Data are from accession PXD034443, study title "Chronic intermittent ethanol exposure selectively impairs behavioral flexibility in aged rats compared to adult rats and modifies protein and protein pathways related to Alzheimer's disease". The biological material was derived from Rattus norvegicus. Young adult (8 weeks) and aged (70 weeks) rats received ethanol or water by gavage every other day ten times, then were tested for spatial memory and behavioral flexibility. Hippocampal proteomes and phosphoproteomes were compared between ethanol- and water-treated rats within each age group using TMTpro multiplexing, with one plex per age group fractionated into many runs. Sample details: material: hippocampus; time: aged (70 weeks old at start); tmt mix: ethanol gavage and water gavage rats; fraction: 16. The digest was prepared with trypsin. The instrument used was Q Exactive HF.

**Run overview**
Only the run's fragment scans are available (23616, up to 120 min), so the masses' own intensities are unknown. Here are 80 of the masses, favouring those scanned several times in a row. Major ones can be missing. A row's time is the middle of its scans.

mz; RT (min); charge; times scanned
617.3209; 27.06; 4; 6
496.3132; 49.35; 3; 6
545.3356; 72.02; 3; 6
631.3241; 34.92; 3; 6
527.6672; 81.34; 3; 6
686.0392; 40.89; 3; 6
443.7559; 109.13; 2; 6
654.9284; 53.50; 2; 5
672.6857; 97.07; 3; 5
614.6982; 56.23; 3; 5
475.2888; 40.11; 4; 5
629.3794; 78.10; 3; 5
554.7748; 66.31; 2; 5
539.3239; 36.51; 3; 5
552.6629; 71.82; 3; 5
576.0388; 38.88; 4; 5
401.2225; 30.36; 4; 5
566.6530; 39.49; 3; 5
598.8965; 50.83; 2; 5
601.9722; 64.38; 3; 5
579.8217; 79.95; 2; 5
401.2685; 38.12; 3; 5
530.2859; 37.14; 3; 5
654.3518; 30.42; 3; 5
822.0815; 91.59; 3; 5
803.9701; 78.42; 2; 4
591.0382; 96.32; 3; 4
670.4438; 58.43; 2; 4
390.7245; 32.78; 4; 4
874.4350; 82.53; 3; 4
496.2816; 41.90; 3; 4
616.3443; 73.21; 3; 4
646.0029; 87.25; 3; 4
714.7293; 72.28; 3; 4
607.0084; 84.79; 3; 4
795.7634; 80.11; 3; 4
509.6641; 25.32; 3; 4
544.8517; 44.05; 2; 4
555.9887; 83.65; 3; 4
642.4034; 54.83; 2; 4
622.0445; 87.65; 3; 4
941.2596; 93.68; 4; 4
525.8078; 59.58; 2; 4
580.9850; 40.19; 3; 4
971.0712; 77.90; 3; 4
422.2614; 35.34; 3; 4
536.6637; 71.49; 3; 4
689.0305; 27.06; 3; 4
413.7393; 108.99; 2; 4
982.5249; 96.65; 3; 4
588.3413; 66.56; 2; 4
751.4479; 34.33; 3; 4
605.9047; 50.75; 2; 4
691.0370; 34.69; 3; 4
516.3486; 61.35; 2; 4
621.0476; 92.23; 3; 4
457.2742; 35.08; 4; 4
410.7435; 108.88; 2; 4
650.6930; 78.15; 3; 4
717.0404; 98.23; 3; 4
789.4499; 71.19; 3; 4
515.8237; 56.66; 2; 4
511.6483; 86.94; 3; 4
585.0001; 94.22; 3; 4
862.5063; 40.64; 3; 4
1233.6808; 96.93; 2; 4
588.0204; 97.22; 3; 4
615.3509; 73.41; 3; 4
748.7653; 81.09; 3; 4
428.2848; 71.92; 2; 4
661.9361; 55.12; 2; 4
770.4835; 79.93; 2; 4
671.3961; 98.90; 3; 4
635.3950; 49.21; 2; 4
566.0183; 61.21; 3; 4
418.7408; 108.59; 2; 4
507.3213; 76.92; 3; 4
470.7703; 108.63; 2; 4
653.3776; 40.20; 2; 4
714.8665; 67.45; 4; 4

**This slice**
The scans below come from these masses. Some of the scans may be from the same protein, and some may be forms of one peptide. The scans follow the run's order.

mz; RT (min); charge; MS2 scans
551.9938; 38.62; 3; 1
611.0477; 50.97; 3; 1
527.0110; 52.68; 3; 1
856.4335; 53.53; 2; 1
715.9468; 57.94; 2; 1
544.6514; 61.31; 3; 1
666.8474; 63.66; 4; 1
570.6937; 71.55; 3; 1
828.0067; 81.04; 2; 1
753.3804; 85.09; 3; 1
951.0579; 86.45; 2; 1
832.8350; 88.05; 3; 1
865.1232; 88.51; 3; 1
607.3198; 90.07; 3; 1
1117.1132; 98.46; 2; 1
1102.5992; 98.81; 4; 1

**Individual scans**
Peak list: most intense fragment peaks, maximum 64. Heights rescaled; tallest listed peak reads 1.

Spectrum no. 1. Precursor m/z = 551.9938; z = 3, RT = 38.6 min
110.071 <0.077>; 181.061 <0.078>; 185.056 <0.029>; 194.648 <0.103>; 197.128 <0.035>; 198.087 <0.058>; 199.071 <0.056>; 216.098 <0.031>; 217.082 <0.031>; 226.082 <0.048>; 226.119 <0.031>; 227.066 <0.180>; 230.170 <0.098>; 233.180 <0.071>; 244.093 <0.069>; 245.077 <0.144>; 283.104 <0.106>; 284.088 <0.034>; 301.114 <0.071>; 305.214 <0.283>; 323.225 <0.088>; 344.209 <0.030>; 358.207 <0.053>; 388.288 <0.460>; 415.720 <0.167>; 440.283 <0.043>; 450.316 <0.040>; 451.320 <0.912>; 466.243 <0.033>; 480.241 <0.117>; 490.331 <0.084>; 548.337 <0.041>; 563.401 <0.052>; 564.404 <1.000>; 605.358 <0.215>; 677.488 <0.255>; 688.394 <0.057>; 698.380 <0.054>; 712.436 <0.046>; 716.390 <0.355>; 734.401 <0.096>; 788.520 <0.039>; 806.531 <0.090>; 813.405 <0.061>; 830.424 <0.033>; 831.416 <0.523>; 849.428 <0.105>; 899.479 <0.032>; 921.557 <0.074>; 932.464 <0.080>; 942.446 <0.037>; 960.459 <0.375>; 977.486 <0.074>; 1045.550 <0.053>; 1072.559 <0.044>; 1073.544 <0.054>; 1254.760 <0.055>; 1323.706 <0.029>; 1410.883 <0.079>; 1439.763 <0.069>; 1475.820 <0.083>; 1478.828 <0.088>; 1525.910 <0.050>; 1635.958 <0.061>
Top hit: QDGK(+304.21)DEIIK(+304.21)
Conf.: 99%
Protein: Cytoplasmic FMR1-interacting protein (Cyfip2, A0A0G2JT63)
Labelled peaks: a2 at 216.098, DE-CO internal at 217.082, b2-H2O at 226.082, b2-NH3 at 227.066, b2 at 244.093, DE internal at 245.077, b3-H2O at 283.104, b3-NH3 at 284.088, b3 at 301.114, intact tag at 305.214, b4-H2O++ at 358.207, b5-H2O++ at 415.720, y1 at 451.320, b6-H2O++ at 480.241, GK(+304.21) internal at 490.331, K(+304.21)D internal at 548.337, y2 at 564.404, DGK(+304.21) internal at 605.358, y3 at 677.488, b4-NH3 at 716.390, GK(+304.21)DE internal at 734.401, y4-H2O at 788.520, y4 at 806.531, b5-NH3 at 831.416, y5 at 921.557, b6-NH3 at 960.459, b6 at 977.486, b7-H2O at 1072.559, b7-NH3 at 1073.544, y7 at 1410.883, y8 at 1525.910

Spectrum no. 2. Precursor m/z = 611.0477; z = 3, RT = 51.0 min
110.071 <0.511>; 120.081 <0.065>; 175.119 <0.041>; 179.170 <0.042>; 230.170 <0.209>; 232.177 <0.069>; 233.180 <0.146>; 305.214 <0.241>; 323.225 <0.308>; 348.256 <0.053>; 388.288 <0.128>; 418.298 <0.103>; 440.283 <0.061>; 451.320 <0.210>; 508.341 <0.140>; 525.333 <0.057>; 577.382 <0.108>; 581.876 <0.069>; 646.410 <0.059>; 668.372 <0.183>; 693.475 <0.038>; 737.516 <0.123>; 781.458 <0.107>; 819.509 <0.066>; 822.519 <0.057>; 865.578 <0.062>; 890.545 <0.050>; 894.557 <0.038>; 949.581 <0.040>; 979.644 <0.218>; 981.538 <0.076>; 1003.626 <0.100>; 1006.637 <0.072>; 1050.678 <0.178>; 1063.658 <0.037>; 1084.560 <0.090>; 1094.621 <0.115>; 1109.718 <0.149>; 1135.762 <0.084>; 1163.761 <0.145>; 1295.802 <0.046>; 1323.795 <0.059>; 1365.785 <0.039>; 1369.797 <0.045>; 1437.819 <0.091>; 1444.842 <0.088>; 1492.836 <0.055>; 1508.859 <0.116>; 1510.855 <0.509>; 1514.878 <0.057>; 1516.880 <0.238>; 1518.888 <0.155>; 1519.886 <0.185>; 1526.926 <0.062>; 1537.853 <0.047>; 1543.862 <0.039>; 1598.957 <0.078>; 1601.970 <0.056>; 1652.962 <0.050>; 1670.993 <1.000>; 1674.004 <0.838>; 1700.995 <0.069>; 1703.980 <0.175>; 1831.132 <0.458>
Top hit: (+304.21)-K(+304.21)LEALC(+57.02)GK(+304.21)
Conf.: 99%
Protein: RCC1 and BTB domain-containing protein 1 (Rcbtb1, A6KHE8)
Labelled peaks: intact tag at 305.214, y1 at 451.320, y2 at 508.341, y3 at 668.372, b1 at 737.516, y4 at 781.458, b3 at 979.644, y6 at 981.538, b4 at 1050.678, y7 at 1094.621, a5 at 1135.762, b5 at 1163.761, a6 at 1295.802, b6 at 1323.795, precursor at 1831.132

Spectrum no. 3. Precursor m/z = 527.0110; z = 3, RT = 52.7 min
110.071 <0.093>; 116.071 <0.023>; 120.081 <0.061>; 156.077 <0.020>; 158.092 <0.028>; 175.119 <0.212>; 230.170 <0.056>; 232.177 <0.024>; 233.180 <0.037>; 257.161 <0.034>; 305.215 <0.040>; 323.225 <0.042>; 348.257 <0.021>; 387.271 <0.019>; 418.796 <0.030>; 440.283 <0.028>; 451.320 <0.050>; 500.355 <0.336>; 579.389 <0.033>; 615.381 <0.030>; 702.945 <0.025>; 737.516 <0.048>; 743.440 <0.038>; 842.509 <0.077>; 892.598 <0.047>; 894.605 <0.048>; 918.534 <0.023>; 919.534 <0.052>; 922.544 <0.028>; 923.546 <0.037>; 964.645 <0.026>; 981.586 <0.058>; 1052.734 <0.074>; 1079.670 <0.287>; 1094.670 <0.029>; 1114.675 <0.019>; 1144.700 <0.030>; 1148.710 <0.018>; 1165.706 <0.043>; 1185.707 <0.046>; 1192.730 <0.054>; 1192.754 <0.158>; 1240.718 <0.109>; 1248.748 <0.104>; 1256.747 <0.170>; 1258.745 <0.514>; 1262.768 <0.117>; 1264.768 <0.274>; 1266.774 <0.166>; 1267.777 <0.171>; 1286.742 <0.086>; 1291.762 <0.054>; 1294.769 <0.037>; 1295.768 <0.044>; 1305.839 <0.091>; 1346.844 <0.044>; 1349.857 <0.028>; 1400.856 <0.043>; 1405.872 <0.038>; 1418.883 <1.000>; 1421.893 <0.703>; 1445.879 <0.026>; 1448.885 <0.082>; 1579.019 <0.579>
Top hit: (+304.21)-K(+304.21)VQDLLVR
Conf.: 99%
Protein: Sterile alpha motif domain containing 9 (Samd9, A0A0G2JVW6)
Labelled peaks: y1-NH3 at 158.092, y1 at 175.119, y2-NH3 at 257.161, intact tag at 305.215, y3 at 387.271, b2++ at 418.796, y4 at 500.355, y5 at 615.381, b1 at 737.516, y6 at 743.440, y7 at 842.509, b3 at 964.645, b4 at 1079.670, b5 at 1192.754, b6 at 1305.839, precursor at 1579.019

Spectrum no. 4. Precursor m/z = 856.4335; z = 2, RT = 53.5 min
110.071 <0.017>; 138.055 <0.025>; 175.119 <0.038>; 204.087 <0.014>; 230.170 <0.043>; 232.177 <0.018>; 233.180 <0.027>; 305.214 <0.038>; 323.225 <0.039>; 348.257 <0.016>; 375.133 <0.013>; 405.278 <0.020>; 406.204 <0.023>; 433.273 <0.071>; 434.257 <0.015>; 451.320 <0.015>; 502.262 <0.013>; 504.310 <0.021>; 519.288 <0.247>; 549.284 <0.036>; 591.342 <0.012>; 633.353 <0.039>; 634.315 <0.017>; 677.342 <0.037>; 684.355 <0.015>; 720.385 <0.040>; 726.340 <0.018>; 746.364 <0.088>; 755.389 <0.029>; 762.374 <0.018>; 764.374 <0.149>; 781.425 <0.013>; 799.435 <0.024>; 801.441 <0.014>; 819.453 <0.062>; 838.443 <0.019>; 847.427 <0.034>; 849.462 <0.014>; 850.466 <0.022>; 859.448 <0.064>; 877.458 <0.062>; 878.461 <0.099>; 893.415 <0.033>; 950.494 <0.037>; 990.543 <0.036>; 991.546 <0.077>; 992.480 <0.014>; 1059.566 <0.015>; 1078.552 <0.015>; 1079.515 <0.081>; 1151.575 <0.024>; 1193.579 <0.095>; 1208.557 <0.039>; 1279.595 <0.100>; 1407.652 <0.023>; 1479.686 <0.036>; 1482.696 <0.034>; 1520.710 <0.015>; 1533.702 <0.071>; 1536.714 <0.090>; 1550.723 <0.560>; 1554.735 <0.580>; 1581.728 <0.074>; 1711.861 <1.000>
Top hit: (+304.21)-QAESVMQDLGSSR
Conf.: 99%
Protein: E3 ubiquitin-protein ligase TRIP12 (Trip12, F1LP64)
Labelled peaks: y1 at 175.119, intact tag at 305.214, MQD internal at 375.133, a1 at 405.278, y4 at 406.204, b1 at 433.273, y5-NH3 at 502.262, b2 at 504.310, y5 at 519.288, b3 at 633.353, y6 at 634.315, b4 at 720.385, y7 at 762.374, b5-H2O at 801.441, b5 at 819.453, precursor-H2O++ at 847.427, y8 at 893.415, b6 at 950.494, y9 at 992.480, b7 at 1078.552, y10 at 1079.515, b8 at 1193.579, y11 at 1208.557, y12 at 1279.595, b12-NH3 at 1520.710, precursor at 1711.861

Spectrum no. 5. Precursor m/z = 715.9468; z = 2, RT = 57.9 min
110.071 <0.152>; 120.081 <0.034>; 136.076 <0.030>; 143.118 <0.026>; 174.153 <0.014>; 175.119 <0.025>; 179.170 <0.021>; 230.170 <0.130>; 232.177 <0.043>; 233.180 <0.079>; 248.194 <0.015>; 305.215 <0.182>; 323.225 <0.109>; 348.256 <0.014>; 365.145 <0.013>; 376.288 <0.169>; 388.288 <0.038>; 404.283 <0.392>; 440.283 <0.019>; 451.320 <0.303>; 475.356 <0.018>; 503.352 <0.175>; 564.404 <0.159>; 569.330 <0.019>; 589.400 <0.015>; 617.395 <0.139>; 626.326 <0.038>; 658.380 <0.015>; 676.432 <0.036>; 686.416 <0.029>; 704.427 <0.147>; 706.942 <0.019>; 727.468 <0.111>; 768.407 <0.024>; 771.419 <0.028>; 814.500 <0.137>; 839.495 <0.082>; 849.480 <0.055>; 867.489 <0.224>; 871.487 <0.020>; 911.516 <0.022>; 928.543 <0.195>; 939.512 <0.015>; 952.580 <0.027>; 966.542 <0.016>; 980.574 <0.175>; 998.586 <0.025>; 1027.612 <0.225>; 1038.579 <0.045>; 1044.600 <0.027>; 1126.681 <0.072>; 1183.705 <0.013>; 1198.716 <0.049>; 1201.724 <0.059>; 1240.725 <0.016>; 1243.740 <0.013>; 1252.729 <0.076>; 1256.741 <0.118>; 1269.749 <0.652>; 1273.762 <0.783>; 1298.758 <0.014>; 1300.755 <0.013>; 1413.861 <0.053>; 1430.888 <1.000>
Top hit: (+304.21)-VVNSYLK(+304.21)
Conf.: 99%
Protein: ATP-binding cassette sub-family A member 2 (Abca2, Q9ESR9)
Labelled peaks: imm. Y at 136.076, intact tag at 305.215, NSY internal at 365.145, a1 at 376.288, b1 at 404.283, y1 at 451.320, a2 at 475.356, b2 at 503.352, y2 at 564.404, a3 at 589.400, b3 at 617.395, a4 at 676.432, b4-H2O at 686.416, b4 at 704.427, precursor-H2O++ at 706.942, y3 at 727.468, y4 at 814.500, a5 at 839.495, b5-H2O at 849.480, b5 at 867.489, y5-NH3 at 911.516, y5 at 928.543, a6 at 952.580, b6 at 980.574, y6 at 1027.612, precursor at 1430.888

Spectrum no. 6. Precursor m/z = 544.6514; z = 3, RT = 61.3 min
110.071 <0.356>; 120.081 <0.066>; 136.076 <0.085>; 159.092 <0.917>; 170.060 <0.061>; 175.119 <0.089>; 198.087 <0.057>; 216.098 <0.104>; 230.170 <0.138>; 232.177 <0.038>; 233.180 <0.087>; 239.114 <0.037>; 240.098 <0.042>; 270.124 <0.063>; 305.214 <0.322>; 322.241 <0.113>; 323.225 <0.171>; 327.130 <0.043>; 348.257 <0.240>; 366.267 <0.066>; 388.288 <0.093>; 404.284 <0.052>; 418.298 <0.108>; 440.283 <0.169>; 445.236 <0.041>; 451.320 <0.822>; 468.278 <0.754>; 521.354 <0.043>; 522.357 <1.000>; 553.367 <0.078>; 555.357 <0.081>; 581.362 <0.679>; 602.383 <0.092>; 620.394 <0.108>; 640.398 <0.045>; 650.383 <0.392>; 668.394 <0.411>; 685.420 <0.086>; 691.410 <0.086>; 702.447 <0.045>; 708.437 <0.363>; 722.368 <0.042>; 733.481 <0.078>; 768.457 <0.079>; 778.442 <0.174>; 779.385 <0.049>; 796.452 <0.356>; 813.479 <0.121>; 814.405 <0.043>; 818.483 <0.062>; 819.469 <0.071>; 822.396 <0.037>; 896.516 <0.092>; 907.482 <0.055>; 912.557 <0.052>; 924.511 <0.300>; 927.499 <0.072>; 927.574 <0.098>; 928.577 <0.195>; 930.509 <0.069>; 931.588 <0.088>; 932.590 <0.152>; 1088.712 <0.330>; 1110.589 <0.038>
Top hit: (+304.21)-YLSQQWAK(+304.21)
Conf.: 99%
Protein: General transcription factor IIF subunit 2 (Gtf2f2, Q01750)
Labelled peaks: imm. Y at 136.076, imm. W at 159.092, SQ-H2O internal at 198.087, SQ internal at 216.098, intact tag at 305.214, a1 at 440.283, y1 at 451.320, b1 at 468.278, y2 at 522.357, a2 at 553.367, b2 at 581.362, a3 at 640.398, b3-H2O at 650.383, b3 at 668.394, y3-NH3 at 691.410, y3 at 708.437, a4 at 768.457, b4-H2O at 778.442, b4 at 796.452, y4-H2O at 818.483, y4-NH3 at 819.469, a5 at 896.516, b5-NH3 at 907.482, b5 at 924.511, b6 at 1110.589

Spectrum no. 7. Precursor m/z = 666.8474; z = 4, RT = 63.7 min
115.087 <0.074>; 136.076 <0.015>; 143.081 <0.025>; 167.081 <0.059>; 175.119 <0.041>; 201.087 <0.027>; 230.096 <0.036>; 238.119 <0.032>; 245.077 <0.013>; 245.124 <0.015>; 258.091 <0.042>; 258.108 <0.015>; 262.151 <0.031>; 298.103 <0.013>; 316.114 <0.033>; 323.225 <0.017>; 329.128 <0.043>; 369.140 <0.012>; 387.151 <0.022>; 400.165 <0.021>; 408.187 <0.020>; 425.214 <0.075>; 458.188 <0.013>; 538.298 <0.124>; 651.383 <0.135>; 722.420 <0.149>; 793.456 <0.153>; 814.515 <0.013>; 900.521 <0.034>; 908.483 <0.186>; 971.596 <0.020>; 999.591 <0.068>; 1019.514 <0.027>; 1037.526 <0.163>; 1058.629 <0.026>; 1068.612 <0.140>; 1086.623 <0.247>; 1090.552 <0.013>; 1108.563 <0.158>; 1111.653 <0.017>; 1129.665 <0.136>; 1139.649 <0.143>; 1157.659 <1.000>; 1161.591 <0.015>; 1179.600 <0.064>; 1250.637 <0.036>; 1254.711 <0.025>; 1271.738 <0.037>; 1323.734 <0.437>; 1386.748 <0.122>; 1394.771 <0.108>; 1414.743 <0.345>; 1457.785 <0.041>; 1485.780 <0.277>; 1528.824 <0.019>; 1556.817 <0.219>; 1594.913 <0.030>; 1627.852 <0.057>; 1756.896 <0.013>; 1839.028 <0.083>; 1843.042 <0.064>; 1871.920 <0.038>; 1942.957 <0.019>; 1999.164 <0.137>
Top hit: (+304.21)-ERPAAAVSAPC(+57.02)AAAEDAAILYSR
Conf.: 99%
Protein: Bifunctional glutamate/proline--tRNA ligase (Eprs1, A0A8I6GJ92)
Labelled peaks: AA-CO internal at 115.087, imm. Y at 136.076, AA internal at 143.081, y1 at 175.119, AE internal at 201.087, PC(+57.02)-CO internal at 230.096, ED internal at 245.077, y2-NH3 at 245.124, PC(+57.02) internal at 258.091, DAA internal at 258.108, y2 at 262.151, AED-H2O internal at 298.103, AED internal at 316.114, APC(+57.02) internal at 329.128, AAED internal at 387.151, APC(+57.02)A internal at 400.165, y3-NH3 at 408.187, y3 at 425.214, y4 at 538.298, y5 at 651.383, y6 at 722.420, y7 at 793.456, b6 at 900.521, y8 at 908.483, a7 at 971.596, b7 at 999.591, y9-H2O at 1019.514, y9 at 1037.526, a8 at 1058.629, b8-H2O at 1068.612, b8 at 1086.623, y10-H2O at 1090.552, y10 at 1108.563, a9 at 1129.665, b9-H2O at 1139.649, b9 at 1157.659, y11-H2O at 1161.591, y11 at 1179.600, y12 at 1250.637, b10 at 1254.711, a11 at 1386.748, b11 at 1414.743, a12 at 1457.785, b12 at 1485.780, a13 at 1528.824, b13 at 1556.817, b14 at 1627.852, b15 at 1756.896, b16 at 1871.920, b17 at 1942.957

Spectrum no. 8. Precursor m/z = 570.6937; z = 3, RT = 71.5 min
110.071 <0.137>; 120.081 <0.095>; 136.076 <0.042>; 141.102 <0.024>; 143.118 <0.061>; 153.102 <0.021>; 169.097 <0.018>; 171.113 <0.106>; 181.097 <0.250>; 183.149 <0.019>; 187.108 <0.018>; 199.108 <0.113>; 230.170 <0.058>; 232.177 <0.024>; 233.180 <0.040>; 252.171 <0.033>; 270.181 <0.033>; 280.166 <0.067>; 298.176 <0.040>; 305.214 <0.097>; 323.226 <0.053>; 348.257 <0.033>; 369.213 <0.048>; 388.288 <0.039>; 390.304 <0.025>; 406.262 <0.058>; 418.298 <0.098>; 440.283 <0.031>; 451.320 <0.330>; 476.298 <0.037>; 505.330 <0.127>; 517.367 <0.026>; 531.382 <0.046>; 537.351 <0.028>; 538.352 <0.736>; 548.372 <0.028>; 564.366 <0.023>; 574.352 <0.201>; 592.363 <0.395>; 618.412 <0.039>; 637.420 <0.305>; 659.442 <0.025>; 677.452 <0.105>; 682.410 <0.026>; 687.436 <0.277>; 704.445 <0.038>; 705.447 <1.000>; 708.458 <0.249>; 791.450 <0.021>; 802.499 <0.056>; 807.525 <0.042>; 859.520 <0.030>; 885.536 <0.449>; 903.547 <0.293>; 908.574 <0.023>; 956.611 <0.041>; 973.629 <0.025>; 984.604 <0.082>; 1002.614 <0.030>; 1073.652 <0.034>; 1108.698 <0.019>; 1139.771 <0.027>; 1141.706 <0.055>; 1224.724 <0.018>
Top hit: (+304.21)-TVSLPTVAVSK(+304.21)
Conf.: 99%
Protein: C3H1-type domain-containing protein (Zc3h11a, A0ABK0LL44)
Labelled peaks: VA-CO internal at 143.118, VS-H2O internal at 169.097, VA internal at 171.113, PT-H2O internal at 181.097, VS internal at 187.108, PT internal at 199.108, VAV internal at 270.181, SLP-H2O internal at 280.166, SLP internal at 298.176, intact tag at 305.214, PTVA internal at 369.213, b1 at 406.262, y1 at 451.320, b2 at 505.330, y2 at 538.352, a3 at 564.366, b3-H2O at 574.352, b3 at 592.363, y3 at 637.420, a4 at 677.452, b4-H2O at 687.436, b4 at 705.447, y4 at 708.458, b5 at 802.499, y5 at 807.525, b6-H2O at 885.536, b6 at 903.547, y6 at 908.574, b7-H2O at 984.604, b7 at 1002.614, b8 at 1073.652

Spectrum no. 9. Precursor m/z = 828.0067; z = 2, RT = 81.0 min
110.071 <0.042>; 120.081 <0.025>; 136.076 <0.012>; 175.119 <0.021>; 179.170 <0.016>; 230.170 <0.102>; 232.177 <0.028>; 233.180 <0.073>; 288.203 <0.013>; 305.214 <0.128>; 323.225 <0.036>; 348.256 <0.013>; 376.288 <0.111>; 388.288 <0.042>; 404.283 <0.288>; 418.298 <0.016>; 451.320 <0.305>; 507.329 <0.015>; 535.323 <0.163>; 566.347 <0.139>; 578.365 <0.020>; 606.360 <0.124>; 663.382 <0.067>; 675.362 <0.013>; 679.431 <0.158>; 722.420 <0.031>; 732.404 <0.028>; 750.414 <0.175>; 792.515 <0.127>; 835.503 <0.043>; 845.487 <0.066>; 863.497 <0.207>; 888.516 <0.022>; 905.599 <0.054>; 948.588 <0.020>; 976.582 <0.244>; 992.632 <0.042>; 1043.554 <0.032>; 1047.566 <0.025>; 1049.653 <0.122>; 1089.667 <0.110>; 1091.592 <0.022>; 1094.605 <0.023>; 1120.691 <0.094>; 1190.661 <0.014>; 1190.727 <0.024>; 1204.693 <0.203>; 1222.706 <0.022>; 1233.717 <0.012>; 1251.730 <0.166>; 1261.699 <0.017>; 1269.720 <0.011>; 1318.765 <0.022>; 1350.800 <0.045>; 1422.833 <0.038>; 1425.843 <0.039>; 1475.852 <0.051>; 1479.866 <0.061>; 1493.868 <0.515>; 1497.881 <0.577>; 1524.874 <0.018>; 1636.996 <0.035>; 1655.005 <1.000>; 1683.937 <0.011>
Top hit: (+304.21)-VMAGSLLLDK(+304.21)
Conf.: 99%
Protein: a variant or close relative of Cytoplasmic FMR1-interacting protein (Cyfip2, A0A0G2JT63)
Labelled peaks: intact tag at 305.214, a1 at 376.288, b1 at 404.283, y1 at 451.320, a2 at 507.329, b2 at 535.323, y2 at 566.347, a3 at 578.365, b3 at 606.360, b4 at 663.382, y3 at 679.431, a5 at 722.420, b5-H2O at 732.404, b5 at 750.414, y4 at 792.515, a6 at 835.503, b6-H2O at 845.487, b6 at 863.497, y5 at 905.599, a7 at 948.588, b7 at 976.582, y6 at 992.632, y7 at 1049.653, b8 at 1089.667, y8 at 1120.691, b9 at 1204.693, y9-H2O at 1233.717, y9 at 1251.730, precursor at 1655.005

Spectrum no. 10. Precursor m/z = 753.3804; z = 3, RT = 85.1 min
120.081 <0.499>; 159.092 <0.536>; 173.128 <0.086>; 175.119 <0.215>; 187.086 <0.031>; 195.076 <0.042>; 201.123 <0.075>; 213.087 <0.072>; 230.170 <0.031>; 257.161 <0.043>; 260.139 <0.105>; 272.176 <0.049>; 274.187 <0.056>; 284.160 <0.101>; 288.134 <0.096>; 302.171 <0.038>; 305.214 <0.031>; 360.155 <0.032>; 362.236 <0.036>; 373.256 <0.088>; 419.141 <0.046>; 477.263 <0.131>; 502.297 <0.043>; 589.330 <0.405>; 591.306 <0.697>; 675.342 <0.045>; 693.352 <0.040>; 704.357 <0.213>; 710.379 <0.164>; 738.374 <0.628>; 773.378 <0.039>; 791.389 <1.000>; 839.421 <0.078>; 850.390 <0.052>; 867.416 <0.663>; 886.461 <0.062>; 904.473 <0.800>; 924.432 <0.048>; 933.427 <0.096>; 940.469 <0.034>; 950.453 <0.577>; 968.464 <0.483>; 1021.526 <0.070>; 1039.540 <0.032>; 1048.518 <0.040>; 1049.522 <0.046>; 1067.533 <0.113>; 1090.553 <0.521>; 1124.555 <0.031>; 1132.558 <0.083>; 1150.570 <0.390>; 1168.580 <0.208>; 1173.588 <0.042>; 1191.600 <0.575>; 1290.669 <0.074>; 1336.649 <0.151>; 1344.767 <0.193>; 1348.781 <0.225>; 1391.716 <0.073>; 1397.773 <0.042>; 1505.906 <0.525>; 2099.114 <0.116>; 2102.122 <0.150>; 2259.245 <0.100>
Top hit: (+304.21)-GDNFETVTWLSDSEVVR
Conf.: 99%
Protein: Acyl-coenzyme A thioesterase MBLAC2 (Mblac2, D4A249)
Labelled peaks: imm. F at 120.081, imm. W at 159.092, TV-CO internal at 173.128, y1 at 175.119, TV internal at 201.123, y2-NH3 at 257.161, TW-CO internal at 260.139, y2 at 274.187, TVT-H2O internal at 284.160, TW internal at 288.134, TVT internal at 302.171, intact tag at 305.214, b1 at 362.236, y3 at 373.256, SDSE internal at 419.141, b2 at 477.263, y4 at 502.297, y5 at 589.330, b3 at 591.306, y6 at 704.357, a4 at 710.379, b4 at 738.374, y7-H2O at 773.378, y7 at 791.389, a5 at 839.421, b5-NH3 at 850.390, b5 at 867.416, y8-H2O at 886.461, y8 at 904.473, a6 at 940.469, b6-H2O at 950.453, b6 at 968.464, a7 at 1039.540, b7-H2O at 1049.522, b7 at 1067.533, y9 at 1090.553, b8-H2O at 1150.570, b8 at 1168.580, y10-H2O at 1173.588, y10 at 1191.600, y11 at 1290.669, b9-H2O at 1336.649, y12 at 1391.716

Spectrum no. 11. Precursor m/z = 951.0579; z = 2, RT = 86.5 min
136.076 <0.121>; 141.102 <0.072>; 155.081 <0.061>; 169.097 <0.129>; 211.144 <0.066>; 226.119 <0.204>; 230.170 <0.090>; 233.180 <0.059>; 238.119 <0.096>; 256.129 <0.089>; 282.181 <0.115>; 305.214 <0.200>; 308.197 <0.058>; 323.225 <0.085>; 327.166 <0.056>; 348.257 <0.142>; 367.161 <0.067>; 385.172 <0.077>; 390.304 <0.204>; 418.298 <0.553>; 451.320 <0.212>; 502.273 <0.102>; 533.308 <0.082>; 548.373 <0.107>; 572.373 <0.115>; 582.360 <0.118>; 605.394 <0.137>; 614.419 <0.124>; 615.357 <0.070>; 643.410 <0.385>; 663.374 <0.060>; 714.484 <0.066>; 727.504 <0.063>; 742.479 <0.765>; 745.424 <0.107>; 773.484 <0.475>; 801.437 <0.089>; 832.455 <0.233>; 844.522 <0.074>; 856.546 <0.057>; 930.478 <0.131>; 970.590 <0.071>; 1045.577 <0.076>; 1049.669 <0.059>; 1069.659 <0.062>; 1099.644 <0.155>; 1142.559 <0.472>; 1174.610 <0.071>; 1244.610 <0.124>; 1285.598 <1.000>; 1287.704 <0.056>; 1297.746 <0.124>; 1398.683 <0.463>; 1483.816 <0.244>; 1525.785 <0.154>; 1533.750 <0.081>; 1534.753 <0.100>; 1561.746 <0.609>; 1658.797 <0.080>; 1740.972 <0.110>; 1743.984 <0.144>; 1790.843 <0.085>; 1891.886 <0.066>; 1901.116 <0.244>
Top hit: (+304.21)-LPVLENVSYMK(+304.21)
Conf.: 99%
Protein: Neuronal tyrosine-phosphorylated phosphoinositide-3-kinase adaptor 2 (Nyap2, A0A8I5ZK71)
Labelled peaks: imm. Y at 136.076, intact tag at 305.214, a1 at 390.304, b1 at 418.298, y1 at 451.320, y2 at 582.360, b3 at 614.419, b4 at 727.504, y3 at 745.424, y4 at 832.455, b5 at 856.546, b6 at 970.590, y6 at 1045.577, b7 at 1069.659, y7 at 1174.610, y8 at 1287.704, y10 at 1483.816, precursor at 1901.116
Looks chimeric with: (+304.21)-RSDSYQEDIYPMTPGTEPALTPDEWLGGVNR (4+), giving y5 at 502.273, y6 at 615.357, b3 at 663.374, y7 at 801.437, y8 at 930.478, y10 at 1142.559, b8 at 1285.598, b9 at 1398.683, b10 at 1561.746, b11 at 1658.797

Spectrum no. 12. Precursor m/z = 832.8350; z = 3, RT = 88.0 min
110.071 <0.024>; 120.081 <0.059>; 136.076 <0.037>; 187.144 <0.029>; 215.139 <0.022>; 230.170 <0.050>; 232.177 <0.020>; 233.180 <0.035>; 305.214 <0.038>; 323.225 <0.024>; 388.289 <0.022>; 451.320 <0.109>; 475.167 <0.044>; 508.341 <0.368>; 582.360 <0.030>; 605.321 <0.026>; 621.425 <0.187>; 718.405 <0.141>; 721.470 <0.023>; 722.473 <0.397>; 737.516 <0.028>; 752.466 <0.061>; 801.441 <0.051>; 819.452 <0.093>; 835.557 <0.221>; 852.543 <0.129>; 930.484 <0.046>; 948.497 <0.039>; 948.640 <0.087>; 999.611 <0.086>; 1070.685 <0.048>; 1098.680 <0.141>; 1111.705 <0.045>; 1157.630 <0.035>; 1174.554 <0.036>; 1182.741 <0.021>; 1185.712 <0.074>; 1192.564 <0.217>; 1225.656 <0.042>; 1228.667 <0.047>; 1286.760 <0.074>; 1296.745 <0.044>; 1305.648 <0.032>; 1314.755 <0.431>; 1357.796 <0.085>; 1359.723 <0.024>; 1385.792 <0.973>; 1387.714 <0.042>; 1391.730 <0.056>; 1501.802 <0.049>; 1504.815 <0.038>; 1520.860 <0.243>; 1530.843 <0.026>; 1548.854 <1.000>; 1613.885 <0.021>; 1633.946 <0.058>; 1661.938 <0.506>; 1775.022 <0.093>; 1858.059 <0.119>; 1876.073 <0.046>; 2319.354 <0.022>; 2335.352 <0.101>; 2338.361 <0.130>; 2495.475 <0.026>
Top hit: (+304.21)-K(+304.21)DFVSEAYLITLGK(+304.21)
Conf.: 55%
Also possible: (+304.21)-K(+304.21)DFVSEAYLLTLGK(+304.21) [45%]
Leucine and isoleucine cannot be told apart here.
Protein: Cytoplasmic FMR1-interacting protein (Cyfip2, A0A0G2JT63)
Labelled peaks, assuming the first: imm. F at 120.081, imm. Y at 136.076, IT-CO internal at 187.144, IT internal at 215.139, intact tag at 305.214, y1 at 451.320, y2 at 508.341, y3 at 621.425, y4 at 722.473, b1 at 737.516, y5 at 835.557, b2 at 852.543, y6 at 948.640, b3 at 999.611, a4 at 1070.685, b4 at 1098.680, y7 at 1111.705, y8 at 1182.741, b5 at 1185.712, a6 at 1286.760, b6-H2O at 1296.745, b6 at 1314.755, a7 at 1357.796, b7 at 1385.792, a8 at 1520.860, b8-H2O at 1530.843, b8 at 1548.854, a9 at 1633.946, b9 at 1661.938, b10 at 1775.022, b11-H2O at 1858.059, b11 at 1876.073

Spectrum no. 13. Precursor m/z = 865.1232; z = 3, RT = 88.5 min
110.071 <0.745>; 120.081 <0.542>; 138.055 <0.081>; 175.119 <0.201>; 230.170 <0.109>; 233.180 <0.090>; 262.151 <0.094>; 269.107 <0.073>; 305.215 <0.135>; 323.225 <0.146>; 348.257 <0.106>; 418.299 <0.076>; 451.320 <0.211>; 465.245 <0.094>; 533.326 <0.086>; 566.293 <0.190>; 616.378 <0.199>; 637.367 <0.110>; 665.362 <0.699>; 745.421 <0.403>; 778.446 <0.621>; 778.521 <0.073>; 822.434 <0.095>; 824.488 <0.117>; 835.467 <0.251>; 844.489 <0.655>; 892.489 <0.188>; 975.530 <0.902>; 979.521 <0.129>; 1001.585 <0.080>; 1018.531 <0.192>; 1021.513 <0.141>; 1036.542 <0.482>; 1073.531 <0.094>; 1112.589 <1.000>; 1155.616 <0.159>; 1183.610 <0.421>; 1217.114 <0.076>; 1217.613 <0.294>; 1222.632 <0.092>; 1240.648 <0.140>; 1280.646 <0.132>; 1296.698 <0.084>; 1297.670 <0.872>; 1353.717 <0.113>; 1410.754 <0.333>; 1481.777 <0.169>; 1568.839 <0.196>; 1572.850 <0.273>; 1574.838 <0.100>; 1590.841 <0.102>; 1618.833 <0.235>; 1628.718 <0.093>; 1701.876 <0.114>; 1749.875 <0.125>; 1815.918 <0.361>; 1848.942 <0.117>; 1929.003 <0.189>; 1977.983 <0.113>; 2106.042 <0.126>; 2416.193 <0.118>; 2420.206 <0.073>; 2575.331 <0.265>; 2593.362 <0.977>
Top hit: (+304.21)-C(+57.02)TVIGGSGFLGQHMVEQLLSR
Conf.: 99%
Protein: Sterol-4-alpha-carboxylate 3-dehydrogenase, decarboxylating (Nsdhl, Q5PPL3)
Labelled peaks: imm. H at 110.071, imm. F at 120.081, y1 at 175.119, y2 at 262.151, HM internal at 269.107, intact tag at 305.215, b1 at 465.245, b2 at 566.293, y5 at 616.378, a3 at 637.367, b3 at 665.362, y6 at 745.421, b4 at 778.446, b5 at 835.467, y7 at 844.489, b6 at 892.489, y8 at 975.530, b7 at 979.521, b8-H2O at 1018.531, b8 at 1036.542, y9 at 1112.589, a9 at 1155.616, b9 at 1183.610, y10-H2O at 1222.632, y10 at 1240.648, y11-NH3 at 1280.646, b10 at 1296.698, y11 at 1297.670, b11 at 1353.717, y12 at 1410.754, b12 at 1481.777, a13 at 1590.841, b13 at 1618.833, y15 at 1701.876, b14 at 1749.875, y17 at 1815.918, b15 at 1848.942, y18 at 1929.003, b16 at 1977.983, b17 at 2106.042, precursor at 2593.362

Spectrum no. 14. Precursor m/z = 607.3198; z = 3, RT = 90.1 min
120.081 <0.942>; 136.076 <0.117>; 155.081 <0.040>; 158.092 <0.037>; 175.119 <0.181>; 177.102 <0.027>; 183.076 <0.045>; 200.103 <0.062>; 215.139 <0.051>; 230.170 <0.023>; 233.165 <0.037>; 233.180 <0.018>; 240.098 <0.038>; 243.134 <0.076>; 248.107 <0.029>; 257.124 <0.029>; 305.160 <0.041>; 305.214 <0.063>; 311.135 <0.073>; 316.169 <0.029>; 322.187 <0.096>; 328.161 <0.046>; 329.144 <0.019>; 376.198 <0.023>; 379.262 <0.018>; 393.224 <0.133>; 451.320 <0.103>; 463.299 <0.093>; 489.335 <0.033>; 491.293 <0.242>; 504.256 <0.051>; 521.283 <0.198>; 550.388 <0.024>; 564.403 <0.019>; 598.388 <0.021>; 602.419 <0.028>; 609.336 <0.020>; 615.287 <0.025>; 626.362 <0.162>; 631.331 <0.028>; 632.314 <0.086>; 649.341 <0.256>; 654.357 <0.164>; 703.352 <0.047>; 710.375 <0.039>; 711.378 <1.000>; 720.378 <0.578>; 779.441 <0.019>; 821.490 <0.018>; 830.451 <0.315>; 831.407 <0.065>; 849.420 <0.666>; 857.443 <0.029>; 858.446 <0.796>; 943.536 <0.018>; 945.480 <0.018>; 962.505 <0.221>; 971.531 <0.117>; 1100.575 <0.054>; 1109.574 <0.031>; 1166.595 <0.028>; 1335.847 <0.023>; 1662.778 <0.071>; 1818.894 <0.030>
Top hit: (+304.21)-WYGFLEAQQAFR
Conf.: 99%
Protein: Bifunctional glutamate/proline--tRNA ligase (Eprs1, A0A8I6GJ92)
Labelled peaks: imm. F at 120.081, imm. Y at 136.076, y1-NH3 at 158.092, y1 at 175.119, AQ internal at 200.103, LE-CO internal at 215.139, LE internal at 243.134, QQ internal at 257.124, y2-NH3 at 305.160, intact tag at 305.214, EAQ-H2O internal at 311.135, y2 at 322.187, AQQ internal at 328.161, EAQ internal at 329.144, y3-NH3 at 376.198, y3 at 393.224, a1 at 463.299, b1 at 491.293, y4-NH3 at 504.256, y4 at 521.283, a2 at 626.362, y5-NH3 at 632.314, y5 at 649.341, b2 at 654.357, y6-NH3 at 703.352, b3 at 711.378, y6 at 720.378, a4 at 830.451, y7-H2O at 831.407, y7 at 849.420, b4 at 858.446, a5 at 943.536, y8-NH3 at 945.480, y8 at 962.505, b5 at 971.531, b6 at 1100.575, y9 at 1109.574, y10 at 1166.595

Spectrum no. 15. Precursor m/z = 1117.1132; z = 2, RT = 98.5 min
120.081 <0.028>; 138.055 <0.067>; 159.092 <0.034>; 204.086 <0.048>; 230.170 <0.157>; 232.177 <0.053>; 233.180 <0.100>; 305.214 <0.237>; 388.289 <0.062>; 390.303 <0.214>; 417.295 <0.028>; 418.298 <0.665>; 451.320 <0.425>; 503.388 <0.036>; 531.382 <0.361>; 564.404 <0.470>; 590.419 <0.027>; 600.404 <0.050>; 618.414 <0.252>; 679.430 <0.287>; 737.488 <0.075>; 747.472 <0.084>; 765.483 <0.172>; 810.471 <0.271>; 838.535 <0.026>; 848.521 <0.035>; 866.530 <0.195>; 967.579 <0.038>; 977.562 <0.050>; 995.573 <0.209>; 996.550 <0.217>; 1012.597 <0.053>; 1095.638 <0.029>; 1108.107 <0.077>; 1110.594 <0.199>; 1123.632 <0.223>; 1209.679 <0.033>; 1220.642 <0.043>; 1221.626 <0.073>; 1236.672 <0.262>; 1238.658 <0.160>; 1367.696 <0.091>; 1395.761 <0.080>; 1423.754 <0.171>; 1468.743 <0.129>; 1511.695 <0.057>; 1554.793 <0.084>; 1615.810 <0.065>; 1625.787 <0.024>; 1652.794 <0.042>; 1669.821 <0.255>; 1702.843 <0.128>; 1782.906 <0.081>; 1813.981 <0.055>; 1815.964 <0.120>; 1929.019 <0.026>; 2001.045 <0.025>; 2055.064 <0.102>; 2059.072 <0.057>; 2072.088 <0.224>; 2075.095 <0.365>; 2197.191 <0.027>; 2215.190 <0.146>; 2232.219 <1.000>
Top hit: (+304.21)-LLSFTEQNWMDLK(+304.21)
Conf.: 99%
Protein: Sushi domain containing 2 (Susd2, A0A0G2K0Q8)
Labelled peaks: imm. F at 120.081, imm. W at 159.092, intact tag at 305.214, a1 at 390.303, b1 at 418.298, y1 at 451.320, a2 at 503.388, b2 at 531.382, y2 at 564.404, a3 at 590.419, b3-H2O at 600.404, b3 at 618.414, y3 at 679.430, a4 at 737.488, b4-H2O at 747.472, b4 at 765.483, y4 at 810.471, a5 at 838.535, b5-H2O at 848.521, b5 at 866.530, a6 at 967.579, b6-H2O at 977.562, b6 at 995.573, y5 at 996.550, a7 at 1095.638, precursor-H2O++ at 1108.107, y6 at 1110.594, b7 at 1123.632, b8-NH3 at 1220.642, y7-NH3 at 1221.626, y7 at 1238.658, y8 at 1367.696, a9 at 1395.761, b9 at 1423.754, y9 at 1468.743, b10 at 1554.793, y10 at 1615.810, b11-NH3 at 1652.794, b11 at 1669.821, y11 at 1702.843, b12 at 1782.906

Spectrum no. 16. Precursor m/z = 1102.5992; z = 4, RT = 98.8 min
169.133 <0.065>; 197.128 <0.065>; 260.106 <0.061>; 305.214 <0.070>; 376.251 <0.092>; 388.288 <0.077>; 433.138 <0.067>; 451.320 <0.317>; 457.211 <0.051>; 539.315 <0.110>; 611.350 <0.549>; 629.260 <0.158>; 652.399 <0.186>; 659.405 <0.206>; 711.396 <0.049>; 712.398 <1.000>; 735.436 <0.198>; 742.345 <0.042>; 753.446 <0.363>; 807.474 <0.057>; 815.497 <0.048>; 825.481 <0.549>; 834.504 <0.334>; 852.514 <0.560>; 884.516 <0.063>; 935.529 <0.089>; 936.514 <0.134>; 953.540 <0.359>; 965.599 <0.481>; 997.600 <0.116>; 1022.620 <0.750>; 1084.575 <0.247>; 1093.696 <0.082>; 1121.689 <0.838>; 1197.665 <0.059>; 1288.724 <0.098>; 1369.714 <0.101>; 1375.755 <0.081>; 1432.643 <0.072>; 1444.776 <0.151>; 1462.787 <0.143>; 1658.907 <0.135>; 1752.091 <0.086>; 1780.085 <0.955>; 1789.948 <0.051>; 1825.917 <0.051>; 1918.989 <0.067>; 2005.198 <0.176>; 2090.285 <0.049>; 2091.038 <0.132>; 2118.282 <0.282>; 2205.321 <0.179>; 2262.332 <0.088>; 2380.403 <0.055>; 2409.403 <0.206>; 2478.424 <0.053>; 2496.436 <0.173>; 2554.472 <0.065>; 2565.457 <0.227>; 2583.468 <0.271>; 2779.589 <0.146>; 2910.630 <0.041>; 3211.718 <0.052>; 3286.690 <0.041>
Top hit: unknown

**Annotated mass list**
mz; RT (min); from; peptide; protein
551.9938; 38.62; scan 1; QDGK(+304.21)DEIIK(+304.21); Cyfip2
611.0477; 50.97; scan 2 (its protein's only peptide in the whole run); (+304.21)-K(+304.21)LEALC(+57.02)GK(+304.21); Rcbtb1 (rests on one peptide)
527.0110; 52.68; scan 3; (+304.21)-K(+304.21)VQDLLVR; Samd9
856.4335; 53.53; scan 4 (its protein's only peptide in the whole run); (+304.21)-QAESVMQDLGSSR; Trip12 (rests on one peptide)
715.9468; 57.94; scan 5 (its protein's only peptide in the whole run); (+304.21)-VVNSYLK(+304.21); Abca2 (rests on one peptide)
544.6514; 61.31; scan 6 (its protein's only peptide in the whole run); (+304.21)-YLSQQWAK(+304.21); Gtf2f2 (rests on one peptide)
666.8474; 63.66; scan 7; (+304.21)-ERPAAAVSAPC(+57.02)AAAEDAAILYSR; Eprs1
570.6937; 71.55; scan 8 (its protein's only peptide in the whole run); (+304.21)-TVSLPTVAVSK(+304.21); Zc3h11a (rests on one peptide)
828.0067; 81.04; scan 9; (+304.21)-VMAGSLLLDK(+304.21); a variant or close relative of Cyfip2
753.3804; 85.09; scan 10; (+304.21)-GDNFETVTWLSDSEVVR; Mblac2
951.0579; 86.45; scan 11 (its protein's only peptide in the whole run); (+304.21)-LPVLENVSYMK(+304.21); Nyap2 (rests on one peptide)
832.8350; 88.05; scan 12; (+304.21)-K(+304.21)DFVSEAYLITLGK(+304.21) (I or L uncertain); Cyfip2
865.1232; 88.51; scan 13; (+304.21)-C(+57.02)TVIGGSGFLGQHMVEQLLSR; Nsdhl
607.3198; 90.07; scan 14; (+304.21)-WYGFLEAQQAFR; Eprs1
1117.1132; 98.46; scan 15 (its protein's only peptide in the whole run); (+304.21)-LLSFTEQNWMDLK(+304.21); Susd2 (rests on one peptide)
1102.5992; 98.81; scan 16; unknown; -

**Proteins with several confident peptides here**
- Scans 1, 9 and 12: 3 peptides of Cytoplasmic FMR1-interacting protein (Cyfip2, A0A0G2JT63) or of its close relatives.
- Scans 7 and 14: 2 peptides of Bifunctional glutamate/proline--tRNA ligase (Eprs1, A0A8I6GJ92). These scans cover residues 150-161 and 741-763 of its 1519 residues.